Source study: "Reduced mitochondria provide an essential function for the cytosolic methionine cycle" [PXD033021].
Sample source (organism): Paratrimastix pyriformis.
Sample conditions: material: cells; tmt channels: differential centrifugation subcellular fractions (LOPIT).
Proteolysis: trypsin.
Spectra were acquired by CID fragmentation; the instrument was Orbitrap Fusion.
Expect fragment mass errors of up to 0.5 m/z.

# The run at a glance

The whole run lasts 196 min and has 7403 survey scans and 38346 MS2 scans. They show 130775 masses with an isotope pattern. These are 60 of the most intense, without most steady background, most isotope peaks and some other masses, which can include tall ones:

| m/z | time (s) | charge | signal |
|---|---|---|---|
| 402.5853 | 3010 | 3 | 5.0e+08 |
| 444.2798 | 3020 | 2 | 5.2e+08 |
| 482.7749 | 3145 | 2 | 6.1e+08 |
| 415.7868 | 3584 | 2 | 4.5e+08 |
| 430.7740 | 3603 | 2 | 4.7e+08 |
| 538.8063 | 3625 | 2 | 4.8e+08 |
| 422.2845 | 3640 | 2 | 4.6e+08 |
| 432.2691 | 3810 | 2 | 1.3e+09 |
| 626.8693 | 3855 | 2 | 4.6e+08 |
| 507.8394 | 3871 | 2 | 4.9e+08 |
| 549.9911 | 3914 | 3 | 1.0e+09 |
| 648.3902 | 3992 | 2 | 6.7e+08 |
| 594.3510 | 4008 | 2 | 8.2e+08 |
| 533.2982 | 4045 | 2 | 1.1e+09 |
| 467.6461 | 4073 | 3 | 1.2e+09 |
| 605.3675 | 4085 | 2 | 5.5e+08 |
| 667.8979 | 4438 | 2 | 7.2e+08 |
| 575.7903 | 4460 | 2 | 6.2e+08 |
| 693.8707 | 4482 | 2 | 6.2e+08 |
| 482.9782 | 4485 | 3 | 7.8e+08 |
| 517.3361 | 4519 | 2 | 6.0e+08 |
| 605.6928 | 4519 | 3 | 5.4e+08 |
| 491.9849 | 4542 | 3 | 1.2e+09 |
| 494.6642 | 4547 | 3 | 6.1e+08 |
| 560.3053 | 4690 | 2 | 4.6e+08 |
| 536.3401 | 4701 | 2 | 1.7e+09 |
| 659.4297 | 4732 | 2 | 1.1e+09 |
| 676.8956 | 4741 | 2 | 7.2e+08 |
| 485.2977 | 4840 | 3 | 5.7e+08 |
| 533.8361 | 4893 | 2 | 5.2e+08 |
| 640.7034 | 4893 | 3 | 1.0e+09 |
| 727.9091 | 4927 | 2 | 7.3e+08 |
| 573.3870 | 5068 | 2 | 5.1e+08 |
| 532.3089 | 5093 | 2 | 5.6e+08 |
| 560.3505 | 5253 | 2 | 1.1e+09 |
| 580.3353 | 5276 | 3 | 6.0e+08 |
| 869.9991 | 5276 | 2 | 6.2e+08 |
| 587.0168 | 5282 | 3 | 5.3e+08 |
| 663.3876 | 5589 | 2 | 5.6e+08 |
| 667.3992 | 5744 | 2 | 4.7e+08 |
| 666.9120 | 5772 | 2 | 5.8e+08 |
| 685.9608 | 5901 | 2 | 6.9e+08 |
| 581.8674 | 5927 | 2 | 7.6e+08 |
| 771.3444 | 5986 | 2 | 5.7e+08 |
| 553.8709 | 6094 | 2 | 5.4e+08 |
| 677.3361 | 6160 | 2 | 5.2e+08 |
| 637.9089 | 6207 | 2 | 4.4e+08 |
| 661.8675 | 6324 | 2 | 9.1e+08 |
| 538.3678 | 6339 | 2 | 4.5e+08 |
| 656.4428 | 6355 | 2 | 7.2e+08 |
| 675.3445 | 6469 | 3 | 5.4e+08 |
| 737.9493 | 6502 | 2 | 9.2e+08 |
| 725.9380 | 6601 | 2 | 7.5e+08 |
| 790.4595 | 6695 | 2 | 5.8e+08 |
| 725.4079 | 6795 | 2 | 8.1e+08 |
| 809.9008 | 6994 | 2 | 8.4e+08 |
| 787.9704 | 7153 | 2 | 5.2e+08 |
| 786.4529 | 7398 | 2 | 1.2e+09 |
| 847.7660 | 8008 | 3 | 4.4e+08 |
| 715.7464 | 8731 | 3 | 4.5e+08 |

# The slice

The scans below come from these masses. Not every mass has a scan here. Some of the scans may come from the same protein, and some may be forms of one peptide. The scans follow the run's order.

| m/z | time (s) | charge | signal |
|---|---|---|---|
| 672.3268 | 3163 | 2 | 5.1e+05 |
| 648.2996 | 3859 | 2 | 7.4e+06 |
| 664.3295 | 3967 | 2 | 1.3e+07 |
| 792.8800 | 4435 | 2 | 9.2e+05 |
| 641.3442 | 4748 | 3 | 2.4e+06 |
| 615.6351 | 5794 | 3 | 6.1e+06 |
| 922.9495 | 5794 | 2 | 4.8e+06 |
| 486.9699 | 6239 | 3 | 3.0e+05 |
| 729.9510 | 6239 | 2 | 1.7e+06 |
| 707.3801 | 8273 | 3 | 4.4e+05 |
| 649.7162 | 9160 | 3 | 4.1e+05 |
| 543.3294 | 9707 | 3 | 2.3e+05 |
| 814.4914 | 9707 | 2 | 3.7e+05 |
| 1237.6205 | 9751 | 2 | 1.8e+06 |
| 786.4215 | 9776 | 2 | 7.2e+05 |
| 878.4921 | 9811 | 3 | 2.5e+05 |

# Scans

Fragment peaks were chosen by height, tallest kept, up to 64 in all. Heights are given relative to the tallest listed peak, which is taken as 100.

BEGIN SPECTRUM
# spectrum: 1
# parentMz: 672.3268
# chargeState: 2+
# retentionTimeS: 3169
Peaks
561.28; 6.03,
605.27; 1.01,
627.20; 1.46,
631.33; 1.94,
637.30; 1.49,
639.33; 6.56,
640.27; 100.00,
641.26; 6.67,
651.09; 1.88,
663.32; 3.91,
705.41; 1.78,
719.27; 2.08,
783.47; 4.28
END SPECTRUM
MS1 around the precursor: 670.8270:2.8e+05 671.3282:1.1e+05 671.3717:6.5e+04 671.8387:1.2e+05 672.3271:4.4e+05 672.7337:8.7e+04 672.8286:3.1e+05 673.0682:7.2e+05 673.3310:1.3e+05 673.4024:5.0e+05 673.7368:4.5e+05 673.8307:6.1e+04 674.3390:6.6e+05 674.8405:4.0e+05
Potential peptides: {"[+229.1629]-SEDGQYLM[+15.9949]R": "60%", "another sequence or form": "40%"}
Fragment assignments: 561.28 is b3, 663.32 is precursor-H2O 2+, 783.47 is y6

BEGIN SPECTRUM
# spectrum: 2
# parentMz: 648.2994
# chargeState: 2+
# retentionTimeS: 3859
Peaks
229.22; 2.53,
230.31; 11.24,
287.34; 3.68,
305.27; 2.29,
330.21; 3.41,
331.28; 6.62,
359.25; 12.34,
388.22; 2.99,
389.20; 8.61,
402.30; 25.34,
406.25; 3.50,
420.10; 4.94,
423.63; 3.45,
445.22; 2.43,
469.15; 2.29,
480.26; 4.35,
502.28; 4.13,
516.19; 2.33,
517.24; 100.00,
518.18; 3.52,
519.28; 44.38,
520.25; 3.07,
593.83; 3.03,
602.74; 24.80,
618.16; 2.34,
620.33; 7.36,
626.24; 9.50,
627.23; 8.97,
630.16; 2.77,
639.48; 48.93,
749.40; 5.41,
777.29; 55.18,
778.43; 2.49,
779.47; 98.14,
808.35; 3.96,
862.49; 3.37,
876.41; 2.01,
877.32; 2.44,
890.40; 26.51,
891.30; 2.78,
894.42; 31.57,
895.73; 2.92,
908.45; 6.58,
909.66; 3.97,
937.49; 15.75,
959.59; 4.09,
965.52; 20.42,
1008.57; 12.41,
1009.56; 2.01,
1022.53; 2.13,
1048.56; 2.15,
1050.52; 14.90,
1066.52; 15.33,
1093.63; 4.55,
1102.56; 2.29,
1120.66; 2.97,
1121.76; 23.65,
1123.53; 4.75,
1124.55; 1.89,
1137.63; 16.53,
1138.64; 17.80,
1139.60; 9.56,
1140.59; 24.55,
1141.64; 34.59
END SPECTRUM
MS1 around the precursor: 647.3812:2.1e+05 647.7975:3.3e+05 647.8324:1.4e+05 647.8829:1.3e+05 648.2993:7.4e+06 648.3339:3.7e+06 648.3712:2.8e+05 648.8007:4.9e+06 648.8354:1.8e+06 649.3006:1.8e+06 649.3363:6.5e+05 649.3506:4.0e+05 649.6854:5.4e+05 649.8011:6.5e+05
Potential peptides: {"[+229.1629]-GDDMELC[+57.0215]AR": "99%"}
Fragment assignments: 229.22 is y2-NH3, 287.34 is b1, 388.22 is y3-H2O, 389.20 is y3-NH3, 402.30 is b2, 406.25 is y3, 502.28 is y4-NH3, 517.24 is b3, 518.18 is b3 13C, 519.28 is y4, 520.25 is y4 13C, 620.33 is a4, 639.48 is precursor-H2O 2+, 749.40 is a5, 777.29 is b5, 778.43 is b5 13C, 779.47 is y6, 862.49 is a6, 876.41 is y7-H2O, 877.32 is y7-NH3, 890.40 is b6, 891.30 is b6 13C, 894.42 is y7, 1022.53 is a7, 1050.52 is b7

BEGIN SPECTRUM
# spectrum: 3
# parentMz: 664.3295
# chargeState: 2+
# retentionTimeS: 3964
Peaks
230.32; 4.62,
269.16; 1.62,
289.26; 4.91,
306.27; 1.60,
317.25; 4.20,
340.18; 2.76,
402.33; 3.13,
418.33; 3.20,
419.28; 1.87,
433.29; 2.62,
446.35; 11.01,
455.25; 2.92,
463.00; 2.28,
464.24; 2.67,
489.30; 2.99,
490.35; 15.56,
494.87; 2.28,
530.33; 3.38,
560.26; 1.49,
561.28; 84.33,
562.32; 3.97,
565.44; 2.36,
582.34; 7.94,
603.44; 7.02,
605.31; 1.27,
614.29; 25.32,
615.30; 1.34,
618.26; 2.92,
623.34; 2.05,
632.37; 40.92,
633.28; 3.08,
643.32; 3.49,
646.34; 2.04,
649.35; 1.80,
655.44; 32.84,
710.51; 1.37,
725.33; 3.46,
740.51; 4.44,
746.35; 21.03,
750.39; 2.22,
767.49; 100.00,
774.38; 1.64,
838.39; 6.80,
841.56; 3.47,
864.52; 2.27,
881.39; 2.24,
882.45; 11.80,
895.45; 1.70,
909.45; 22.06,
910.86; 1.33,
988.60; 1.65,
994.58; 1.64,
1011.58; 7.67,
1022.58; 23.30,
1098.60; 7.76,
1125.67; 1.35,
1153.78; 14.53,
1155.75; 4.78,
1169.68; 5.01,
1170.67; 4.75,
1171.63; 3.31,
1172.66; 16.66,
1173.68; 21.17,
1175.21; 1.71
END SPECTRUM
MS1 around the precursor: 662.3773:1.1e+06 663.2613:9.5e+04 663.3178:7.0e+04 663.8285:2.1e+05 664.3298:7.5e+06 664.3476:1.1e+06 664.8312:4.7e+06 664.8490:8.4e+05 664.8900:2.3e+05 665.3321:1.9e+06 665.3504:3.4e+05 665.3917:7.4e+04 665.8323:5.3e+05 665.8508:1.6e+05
Potential peptides: {"[+229.1629]-SEDGQYLMR": "99%"}
Fragment assignments: 306.27 is y2, 317.25 is b1, 402.33 is y3-NH3, 418.33 is a2, 446.35 is b2, 561.28 is b3, 562.32 is b3 13C, 582.34 is y4, 618.26 is b4, 655.44 is precursor-H2O 2+, 746.35 is b5, 750.39 is y6-NH3, 767.49 is y6, 864.52 is y7-H2O, 882.45 is y7, 909.45 is b6, 1011.58 is y8, 1022.58 is b7, 1153.78 is b8

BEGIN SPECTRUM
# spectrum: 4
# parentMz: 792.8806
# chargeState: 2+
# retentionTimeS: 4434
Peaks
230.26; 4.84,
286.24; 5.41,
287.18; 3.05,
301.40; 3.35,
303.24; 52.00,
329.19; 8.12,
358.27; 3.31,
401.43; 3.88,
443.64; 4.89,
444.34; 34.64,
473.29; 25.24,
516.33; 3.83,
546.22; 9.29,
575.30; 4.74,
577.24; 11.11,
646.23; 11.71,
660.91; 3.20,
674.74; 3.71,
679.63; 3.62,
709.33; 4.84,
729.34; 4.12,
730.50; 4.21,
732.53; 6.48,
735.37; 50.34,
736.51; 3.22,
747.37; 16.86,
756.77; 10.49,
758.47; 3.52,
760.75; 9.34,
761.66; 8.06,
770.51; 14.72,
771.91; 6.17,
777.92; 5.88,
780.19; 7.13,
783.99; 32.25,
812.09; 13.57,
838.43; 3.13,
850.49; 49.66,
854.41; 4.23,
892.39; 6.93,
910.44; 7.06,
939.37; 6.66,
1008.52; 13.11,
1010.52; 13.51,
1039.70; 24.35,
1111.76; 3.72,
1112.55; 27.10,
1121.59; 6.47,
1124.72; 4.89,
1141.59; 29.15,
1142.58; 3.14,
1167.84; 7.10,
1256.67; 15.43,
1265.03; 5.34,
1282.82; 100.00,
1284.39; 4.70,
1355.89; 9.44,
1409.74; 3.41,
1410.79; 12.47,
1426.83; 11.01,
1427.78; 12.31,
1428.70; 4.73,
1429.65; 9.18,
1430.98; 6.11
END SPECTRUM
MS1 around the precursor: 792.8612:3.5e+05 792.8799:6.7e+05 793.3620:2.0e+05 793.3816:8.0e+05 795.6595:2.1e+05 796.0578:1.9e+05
Potential peptides: {"[+229.1629]-VDMATYEQDQR": "99%"}
Fragment assignments: 286.24 is y2-NH3, 301.40 is a1, 303.24 is y2, 329.19 is b1, 444.34 is b2, 546.22 is y4, 575.30 is b3, 646.23 is b4, 729.34 is b5-H2O, 747.37 is b5, 783.99 is precursor-H2O 2+, 838.43 is y6, 892.39 is b6-H2O, 910.44 is b6, 939.37 is y7, 1010.52 is y8, 1039.70 is b7, 1141.59 is y9, 1142.58 is y9 13C, 1256.67 is y10, 1282.82 is b9, 1410.79 is b10

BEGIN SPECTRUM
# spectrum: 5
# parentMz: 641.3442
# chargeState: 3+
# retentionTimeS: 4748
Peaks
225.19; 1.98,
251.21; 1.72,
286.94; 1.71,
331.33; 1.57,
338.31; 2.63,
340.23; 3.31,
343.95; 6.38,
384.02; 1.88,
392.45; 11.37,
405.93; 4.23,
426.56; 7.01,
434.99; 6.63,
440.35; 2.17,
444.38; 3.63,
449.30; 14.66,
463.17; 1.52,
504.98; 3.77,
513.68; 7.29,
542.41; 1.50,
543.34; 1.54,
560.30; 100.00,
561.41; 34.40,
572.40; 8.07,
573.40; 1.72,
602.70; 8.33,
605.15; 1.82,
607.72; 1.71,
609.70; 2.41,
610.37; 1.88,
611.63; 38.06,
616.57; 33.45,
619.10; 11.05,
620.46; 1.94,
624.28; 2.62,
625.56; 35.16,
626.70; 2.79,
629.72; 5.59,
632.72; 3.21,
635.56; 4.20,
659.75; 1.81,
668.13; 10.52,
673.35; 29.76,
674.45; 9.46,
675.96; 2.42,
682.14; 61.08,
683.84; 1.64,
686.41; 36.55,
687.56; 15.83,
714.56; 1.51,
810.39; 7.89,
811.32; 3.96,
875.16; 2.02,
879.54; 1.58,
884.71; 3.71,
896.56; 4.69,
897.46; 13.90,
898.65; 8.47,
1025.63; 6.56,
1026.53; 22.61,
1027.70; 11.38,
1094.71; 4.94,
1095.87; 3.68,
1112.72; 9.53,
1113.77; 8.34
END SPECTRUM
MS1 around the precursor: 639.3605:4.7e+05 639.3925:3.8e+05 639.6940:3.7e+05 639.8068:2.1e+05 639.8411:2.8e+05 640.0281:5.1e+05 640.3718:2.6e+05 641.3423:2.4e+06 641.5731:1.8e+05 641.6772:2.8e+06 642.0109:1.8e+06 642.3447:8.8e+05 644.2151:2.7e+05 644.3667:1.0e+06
Potential peptides: {"[+229.1629]-TIQNPIESHLPAGC[+57.0215]R": "99%"}
Fragment assignments: 392.45 is b5 2+, 405.93 is y7 2+, 440.35 is y8-H2O 2+, 444.38 is b2, 449.30 is y8 2+, 560.30 is y5, 561.41 is y5 13C, 572.40 is b3, 573.40 is b3 13C, 616.57 is b9-H2O 2+, 619.10 is y11 2+, 625.56 is b9 2+, 673.35 is y6, 674.45 is y6 13C, 675.96 is y12 2+, 682.14 is b10 2+, 686.41 is b4, 687.56 is b4 13C, 810.39 is y7, 811.32 is y7 13C, 896.56 is b6, 897.46 is y8, 898.65 is y8 13C, 1025.63 is b7, 1026.53 is y9, 1027.70 is y9 13C, 1094.71 is b8-H2O, 1095.87 is b8-H2O 13C, 1112.72 is b8, 1113.77 is b8 13C

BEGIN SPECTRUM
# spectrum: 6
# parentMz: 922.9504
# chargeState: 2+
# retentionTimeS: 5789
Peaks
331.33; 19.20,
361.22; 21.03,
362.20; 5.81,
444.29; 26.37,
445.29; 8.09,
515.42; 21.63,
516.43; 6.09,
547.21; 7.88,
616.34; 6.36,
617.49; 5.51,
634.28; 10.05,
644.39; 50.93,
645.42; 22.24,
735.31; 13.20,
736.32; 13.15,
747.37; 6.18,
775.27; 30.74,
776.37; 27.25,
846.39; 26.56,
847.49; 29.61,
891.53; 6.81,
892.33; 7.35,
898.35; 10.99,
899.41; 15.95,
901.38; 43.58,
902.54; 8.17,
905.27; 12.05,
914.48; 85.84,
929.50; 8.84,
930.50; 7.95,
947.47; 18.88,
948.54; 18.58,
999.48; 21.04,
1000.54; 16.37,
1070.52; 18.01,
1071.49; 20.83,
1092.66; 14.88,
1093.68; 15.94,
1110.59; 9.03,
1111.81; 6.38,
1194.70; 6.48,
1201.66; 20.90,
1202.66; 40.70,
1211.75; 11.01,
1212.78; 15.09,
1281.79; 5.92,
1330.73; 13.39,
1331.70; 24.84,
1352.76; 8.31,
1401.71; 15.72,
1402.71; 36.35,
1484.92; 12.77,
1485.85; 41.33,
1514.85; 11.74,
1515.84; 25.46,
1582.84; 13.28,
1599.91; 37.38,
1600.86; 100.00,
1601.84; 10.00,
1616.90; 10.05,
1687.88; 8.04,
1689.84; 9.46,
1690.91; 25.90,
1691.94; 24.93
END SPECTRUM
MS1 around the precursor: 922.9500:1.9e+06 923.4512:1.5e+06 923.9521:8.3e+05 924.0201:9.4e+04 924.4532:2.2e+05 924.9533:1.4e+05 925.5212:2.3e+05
Potential peptides: {"[+229.1629]-TLAEMATYTSADDAR": "99%"}
Fragment assignments: 331.33 is b1, 361.22 is y3, 362.20 is y3 13C, 444.29 is b2, 445.29 is b2 13C, 515.42 is b3, 516.43 is b3 13C, 547.21 is y5, 634.28 is y6, 644.39 is b4, 645.42 is b4 13C, 735.31 is y7, 747.37 is a5, 775.27 is b5, 846.39 is b6, 898.35 is y8, 929.50 is b7-H2O, 947.47 is b7, 999.48 is y9, 1000.54 is y9 13C, 1070.52 is y10, 1092.66 is b8-H2O, 1110.59 is b8, 1194.70 is b9-NH3, 1201.66 is y11, 1211.75 is b9, 1281.79 is b10-NH3, 1330.73 is y12, 1401.71 is y13, 1484.92 is b12, 1514.85 is y14, 1599.91 is b13

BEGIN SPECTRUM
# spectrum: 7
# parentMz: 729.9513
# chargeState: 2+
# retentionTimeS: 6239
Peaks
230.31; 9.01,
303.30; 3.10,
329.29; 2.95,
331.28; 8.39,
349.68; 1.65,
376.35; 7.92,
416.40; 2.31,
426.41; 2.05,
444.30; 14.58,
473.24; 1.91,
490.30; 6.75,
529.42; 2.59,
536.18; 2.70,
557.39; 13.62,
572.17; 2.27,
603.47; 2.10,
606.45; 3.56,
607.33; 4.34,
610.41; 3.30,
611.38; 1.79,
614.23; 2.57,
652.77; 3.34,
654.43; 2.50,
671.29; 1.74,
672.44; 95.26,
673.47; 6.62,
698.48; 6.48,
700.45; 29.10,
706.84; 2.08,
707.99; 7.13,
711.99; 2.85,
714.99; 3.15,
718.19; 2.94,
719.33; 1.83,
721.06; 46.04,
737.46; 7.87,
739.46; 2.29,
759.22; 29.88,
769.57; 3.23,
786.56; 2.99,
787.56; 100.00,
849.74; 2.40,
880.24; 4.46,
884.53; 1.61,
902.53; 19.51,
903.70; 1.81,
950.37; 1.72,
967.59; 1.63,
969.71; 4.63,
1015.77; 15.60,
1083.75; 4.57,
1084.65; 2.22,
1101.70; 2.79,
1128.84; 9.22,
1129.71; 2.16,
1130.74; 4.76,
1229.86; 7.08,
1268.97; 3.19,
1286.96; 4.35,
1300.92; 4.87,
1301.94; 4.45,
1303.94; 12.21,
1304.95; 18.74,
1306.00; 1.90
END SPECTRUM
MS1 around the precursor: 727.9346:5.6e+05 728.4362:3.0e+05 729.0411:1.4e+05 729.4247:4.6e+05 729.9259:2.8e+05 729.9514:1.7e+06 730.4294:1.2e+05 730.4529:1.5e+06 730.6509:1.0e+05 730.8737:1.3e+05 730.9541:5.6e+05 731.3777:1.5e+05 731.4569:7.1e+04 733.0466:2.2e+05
Potential peptides: {"[+229.1629]-TLLDSPLNK[+229.1629]": "99%"}
Fragment assignments: 303.30 is a1, 331.28 is b1, 376.35 is y1, 416.40 is a2, 426.41 is b2-H2O, 444.30 is b2, 490.30 is y2, 529.42 is a3, 557.39 is b3, 603.47 is y3, 654.43 is b4-H2O, 672.44 is b4, 673.47 is b4 13C, 700.45 is y4, 721.06 is precursor-H2O 2+, 769.57 is y5-H2O, 787.56 is y5, 884.53 is y6-H2O, 902.53 is y6, 903.70 is y6 13C, 969.71 is b7, 1015.77 is y7, 1083.75 is b8, 1084.65 is b8 13C, 1128.84 is y8, 1129.71 is y8 13C

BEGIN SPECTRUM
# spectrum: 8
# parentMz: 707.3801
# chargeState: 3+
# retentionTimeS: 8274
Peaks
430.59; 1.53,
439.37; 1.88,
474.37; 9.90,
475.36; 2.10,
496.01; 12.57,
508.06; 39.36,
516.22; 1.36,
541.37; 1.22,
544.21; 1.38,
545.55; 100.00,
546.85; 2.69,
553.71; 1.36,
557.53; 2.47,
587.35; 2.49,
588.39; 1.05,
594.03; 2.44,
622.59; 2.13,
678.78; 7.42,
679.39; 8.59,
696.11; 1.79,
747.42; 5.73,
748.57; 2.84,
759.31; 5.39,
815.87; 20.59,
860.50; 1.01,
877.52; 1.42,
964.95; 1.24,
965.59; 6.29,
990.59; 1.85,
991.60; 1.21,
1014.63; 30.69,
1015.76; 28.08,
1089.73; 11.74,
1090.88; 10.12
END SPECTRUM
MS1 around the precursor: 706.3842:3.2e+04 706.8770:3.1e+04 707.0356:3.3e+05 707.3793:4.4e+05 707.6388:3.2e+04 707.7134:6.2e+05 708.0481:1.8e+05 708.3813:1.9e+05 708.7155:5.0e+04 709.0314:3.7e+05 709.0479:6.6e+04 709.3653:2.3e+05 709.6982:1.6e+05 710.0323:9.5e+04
Potential peptides: {"[+229.1629]-GRTFWPGGDGTTAR[+0.9840]LAAR": "35%", "another sequence or form": "65%"}
Fragment assignments: 508.06 is y10-H2O 2+, 545.55 is y11 2+, 587.35 is y5, 588.39 is y5 13C, 1014.63 is b7-NH3, 1089.73 is y11, 1090.88 is y11 13C

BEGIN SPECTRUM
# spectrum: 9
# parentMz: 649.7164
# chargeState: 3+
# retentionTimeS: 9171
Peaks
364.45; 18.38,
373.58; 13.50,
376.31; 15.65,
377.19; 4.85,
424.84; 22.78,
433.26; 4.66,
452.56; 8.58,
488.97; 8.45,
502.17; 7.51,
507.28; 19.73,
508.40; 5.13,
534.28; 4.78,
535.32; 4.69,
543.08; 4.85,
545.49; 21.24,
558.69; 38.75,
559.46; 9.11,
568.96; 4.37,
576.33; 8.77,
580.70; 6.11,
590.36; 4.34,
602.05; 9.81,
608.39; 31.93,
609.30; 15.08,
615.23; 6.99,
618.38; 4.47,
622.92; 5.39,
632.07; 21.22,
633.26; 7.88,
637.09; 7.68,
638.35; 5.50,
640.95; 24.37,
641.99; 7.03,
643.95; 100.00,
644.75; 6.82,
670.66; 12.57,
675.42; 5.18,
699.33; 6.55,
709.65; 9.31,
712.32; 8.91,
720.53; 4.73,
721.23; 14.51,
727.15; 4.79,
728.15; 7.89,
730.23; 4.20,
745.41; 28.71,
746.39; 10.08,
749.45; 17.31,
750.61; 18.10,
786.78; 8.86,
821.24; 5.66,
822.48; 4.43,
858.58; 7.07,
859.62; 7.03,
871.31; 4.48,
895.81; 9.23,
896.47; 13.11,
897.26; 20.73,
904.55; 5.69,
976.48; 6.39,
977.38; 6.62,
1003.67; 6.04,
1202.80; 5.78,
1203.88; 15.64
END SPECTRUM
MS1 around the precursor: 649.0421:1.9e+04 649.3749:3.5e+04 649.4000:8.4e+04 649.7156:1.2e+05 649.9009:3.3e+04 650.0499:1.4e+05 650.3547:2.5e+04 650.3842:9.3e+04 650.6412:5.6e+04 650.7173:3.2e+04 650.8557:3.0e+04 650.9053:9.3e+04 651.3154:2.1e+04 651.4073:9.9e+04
Potential peptides: {"[+229.1629]-FAGLMVQLLHTMK[+229.1629]": "99%"}
Fragment assignments: 376.31 is y1, 424.84 is b6 2+, 488.97 is b7 2+, 507.28 is y2, 508.40 is y2 13C, 545.49 is b8 2+, 602.05 is b9 2+, 608.39 is y3, 609.30 is y3 13C, 618.38 is b4, 643.95 is precursor-H2O 3+, 670.66 is b10 2+, 721.23 is b11 2+, 745.41 is y4, 746.39 is y4 13C, 749.45 is b5, 750.61 is y11 2+, 786.78 is b12 2+, 858.58 is y5, 976.48 is b7, 1202.80 is b9

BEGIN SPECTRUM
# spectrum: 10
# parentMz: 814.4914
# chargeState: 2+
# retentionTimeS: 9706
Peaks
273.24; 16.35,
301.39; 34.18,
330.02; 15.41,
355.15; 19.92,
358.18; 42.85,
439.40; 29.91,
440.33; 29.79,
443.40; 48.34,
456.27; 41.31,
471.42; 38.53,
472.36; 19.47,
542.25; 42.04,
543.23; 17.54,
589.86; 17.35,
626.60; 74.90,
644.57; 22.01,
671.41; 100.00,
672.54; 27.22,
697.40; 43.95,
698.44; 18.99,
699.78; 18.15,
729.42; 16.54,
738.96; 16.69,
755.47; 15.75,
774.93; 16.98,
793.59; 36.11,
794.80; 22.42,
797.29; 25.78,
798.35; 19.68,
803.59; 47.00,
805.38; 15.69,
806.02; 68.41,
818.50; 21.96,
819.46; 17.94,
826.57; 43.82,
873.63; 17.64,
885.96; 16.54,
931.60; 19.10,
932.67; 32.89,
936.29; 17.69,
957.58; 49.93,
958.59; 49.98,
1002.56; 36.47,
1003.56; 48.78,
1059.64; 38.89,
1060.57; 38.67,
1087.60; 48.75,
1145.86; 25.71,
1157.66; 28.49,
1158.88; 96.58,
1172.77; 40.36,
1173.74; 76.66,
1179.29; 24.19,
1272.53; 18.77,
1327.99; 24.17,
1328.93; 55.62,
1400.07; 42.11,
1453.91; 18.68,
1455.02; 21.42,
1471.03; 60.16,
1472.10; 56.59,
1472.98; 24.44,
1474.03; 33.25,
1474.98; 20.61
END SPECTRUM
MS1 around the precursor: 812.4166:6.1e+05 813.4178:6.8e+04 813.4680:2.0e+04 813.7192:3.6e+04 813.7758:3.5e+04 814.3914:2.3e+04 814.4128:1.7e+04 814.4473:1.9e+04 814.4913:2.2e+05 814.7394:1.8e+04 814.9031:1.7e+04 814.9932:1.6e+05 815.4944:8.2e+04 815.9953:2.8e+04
Potential peptides: {"[+229.1629]-AGLAEFLAGLPALR": "99%"}
Fragment assignments: 273.24 is a1, 358.18 is b2, 443.40 is a3, 456.27 is y4, 471.42 is b3, 542.25 is b4, 543.23 is b4 13C, 671.41 is b5, 672.54 is b5 13C, 697.40 is y7, 698.44 is y7 13C, 805.38 is precursor-H2O 2+, 818.50 is b6, 931.60 is b7, 957.58 is y9, 1002.56 is b8, 1059.64 is b9, 1157.66 is y11, 1172.77 is b10, 1453.91 is b13

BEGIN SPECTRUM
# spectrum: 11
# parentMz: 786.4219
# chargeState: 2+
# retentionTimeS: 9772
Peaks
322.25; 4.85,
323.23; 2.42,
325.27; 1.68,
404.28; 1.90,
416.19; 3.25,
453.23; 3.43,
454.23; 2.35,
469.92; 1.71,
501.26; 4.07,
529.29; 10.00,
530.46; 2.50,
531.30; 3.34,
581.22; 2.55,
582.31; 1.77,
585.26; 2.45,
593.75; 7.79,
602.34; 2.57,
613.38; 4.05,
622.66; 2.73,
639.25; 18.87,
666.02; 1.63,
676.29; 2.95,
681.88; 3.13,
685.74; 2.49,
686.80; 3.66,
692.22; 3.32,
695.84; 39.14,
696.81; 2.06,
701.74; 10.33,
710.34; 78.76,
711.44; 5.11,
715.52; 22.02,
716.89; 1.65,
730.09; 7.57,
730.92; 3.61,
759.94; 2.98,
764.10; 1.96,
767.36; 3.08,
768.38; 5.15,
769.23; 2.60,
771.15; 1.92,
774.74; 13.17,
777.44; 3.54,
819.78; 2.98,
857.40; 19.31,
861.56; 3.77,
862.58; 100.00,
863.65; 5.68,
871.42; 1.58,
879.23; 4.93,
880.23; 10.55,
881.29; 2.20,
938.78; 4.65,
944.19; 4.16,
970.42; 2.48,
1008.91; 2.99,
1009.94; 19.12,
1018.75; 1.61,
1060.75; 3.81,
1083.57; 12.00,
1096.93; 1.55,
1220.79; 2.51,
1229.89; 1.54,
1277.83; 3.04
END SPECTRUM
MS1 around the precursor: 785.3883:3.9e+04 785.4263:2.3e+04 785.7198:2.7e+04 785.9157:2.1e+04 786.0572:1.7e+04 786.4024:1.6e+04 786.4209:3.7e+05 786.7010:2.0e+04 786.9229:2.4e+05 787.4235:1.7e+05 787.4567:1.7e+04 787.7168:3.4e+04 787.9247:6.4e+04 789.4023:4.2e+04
Potential peptides: {"[+229.1629]-LTSALFPTC[+57.0215]GLY": "99%"}
Fragment assignments: 531.30 is b3, 602.34 is b4, 613.38 is y5, 710.34 is y6, 711.44 is y6 13C, 715.52 is b5, 777.44 is precursor-H2O 2+, 857.40 is y7, 862.58 is b6, 863.65 is b6 13C, 970.42 is y8, 1060.75 is b8, 1220.79 is b9, 1277.83 is b10

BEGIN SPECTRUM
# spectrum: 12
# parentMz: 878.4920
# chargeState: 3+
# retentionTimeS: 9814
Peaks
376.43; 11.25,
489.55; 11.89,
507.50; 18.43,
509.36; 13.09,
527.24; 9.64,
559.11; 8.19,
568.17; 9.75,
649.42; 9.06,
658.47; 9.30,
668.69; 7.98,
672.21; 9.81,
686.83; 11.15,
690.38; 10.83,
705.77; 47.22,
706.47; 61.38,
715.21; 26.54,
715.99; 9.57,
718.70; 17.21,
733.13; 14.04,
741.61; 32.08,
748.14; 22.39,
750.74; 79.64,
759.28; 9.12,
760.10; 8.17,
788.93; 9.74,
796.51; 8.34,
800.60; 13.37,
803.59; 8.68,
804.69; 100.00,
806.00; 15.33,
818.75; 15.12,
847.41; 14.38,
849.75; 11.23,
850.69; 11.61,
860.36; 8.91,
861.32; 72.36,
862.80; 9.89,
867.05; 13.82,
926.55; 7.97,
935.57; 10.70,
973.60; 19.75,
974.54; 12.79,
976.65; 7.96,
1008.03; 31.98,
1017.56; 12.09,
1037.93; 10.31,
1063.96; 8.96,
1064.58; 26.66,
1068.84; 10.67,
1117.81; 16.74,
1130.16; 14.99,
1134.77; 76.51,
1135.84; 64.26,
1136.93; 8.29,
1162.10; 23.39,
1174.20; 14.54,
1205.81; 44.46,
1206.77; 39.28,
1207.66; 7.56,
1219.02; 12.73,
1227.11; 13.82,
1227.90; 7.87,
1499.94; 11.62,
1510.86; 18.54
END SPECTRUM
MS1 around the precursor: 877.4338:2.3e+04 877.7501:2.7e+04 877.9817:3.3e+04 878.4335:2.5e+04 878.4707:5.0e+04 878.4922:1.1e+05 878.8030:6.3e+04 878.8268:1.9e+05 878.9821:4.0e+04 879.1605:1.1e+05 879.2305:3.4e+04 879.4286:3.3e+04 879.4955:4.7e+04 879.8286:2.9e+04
Potential peptides: {"[+229.1629]-ELSLSTLSGPTLAPYTDSLGLLR": "90%"}
Fragment assignments: 568.17 is y10 2+, 658.47 is y6 or b11 2+, 715.21 is b12 2+, 741.61 is b13-H2O 2+ or b5-H2O, 750.74 is b13 2+, 759.28 is y14 2+, 973.60 is b7, 974.54 is b7 13C, 1037.93 is y9 or y20 2+, 1134.77 is y10, 1135.84 is y10 13C, 1205.81 is y11, 1206.77 is y11 13C, 1499.94 is b13

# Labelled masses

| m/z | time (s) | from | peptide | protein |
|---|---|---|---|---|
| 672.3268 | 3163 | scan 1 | [+229.1629]-SEDGQYLM[+15.9949]R (uncertain) | Ribosomal RNA small subunit methyltransferase NEP1 (A0ABQ8UUT8), if the peptide is right |
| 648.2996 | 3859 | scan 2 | [+229.1629]-GDDMELC[+57.0215]AR | Apoptosis inhibitory 5 (A0ABQ8UMG6) |
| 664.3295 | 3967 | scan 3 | [+229.1629]-SEDGQYLMR | Ribosomal RNA small subunit methyltransferase NEP1 (A0ABQ8UUT8) |
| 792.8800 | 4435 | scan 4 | [+229.1629]-VDMATYEQDQR | Rho GTPase-activating protein 17 (A0ABQ8UU91) |
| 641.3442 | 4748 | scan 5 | [+229.1629]-TIQNPIESHLPAGC[+57.0215]R | Ribosomal RNA small subunit methyltransferase NEP1 (A0ABQ8UUT8) |
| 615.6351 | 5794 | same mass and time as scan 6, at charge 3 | [+229.1629]-TLAEMATYTSADDAR | Apoptosis inhibitory 5 (A0ABQ8UMG6) |
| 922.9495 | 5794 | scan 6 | [+229.1629]-TLAEMATYTSADDAR | Apoptosis inhibitory 5 (A0ABQ8UMG6) |
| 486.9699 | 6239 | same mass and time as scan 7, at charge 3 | [+229.1629]-TLLDSPLNK[+229.1629] | Ribosomal RNA small subunit methyltransferase NEP1 (A0ABQ8UUT8) |
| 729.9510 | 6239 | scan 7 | [+229.1629]-TLLDSPLNK[+229.1629] | Ribosomal RNA small subunit methyltransferase NEP1 (A0ABQ8UUT8) |
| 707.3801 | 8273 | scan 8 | [+229.1629]-GRTFWPGGDGTTAR[+0.9840]LAAR (only a guess) | Rho GTPase-activating protein 17 (A0ABQ8UU91), if the peptide is right |
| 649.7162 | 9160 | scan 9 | [+229.1629]-FAGLMVQLLHTMK[+229.1629] | Ribosomal RNA small subunit methyltransferase NEP1 (A0ABQ8UUT8) |
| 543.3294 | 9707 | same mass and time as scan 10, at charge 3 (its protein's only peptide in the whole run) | [+229.1629]-AGLAEFLAGLPALR | F-box domain-containing protein (A0ABQ8U8L6) (rests on one peptide) |
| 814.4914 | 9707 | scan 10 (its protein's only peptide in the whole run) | [+229.1629]-AGLAEFLAGLPALR | F-box domain-containing protein (A0ABQ8U8L6) (rests on one peptide) |
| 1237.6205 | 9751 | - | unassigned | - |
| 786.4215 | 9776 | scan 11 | [+229.1629]-LTSALFPTC[+57.0215]GLY | Uncharacterized protein (A0ABQ8ULB7) |
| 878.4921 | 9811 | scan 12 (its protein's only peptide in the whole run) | [+229.1629]-ELSLSTLSGPTLAPYTDSLGLLR | HECT-type E3 ubiquitin transferase (A0ABQ8UFD8) (rests on one peptide) |

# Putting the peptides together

- Scans 2 and 6: 2 peptides of Apoptosis inhibitory 5 (PAPYR_4400, A0ABQ8UMG6). These scans cover residues 278-286 and 333-347 of its 711 residues.
- Scans 3, 5, 7 and 9: 4 peptides of Ribosomal RNA small subunit methyltransferase NEP1 (PAPYR_2364, A0ABQ8UUT8). These scans cover residues 76-84, 115-127 and 130-153 of its 228 residues. Scan 1 may belong here too.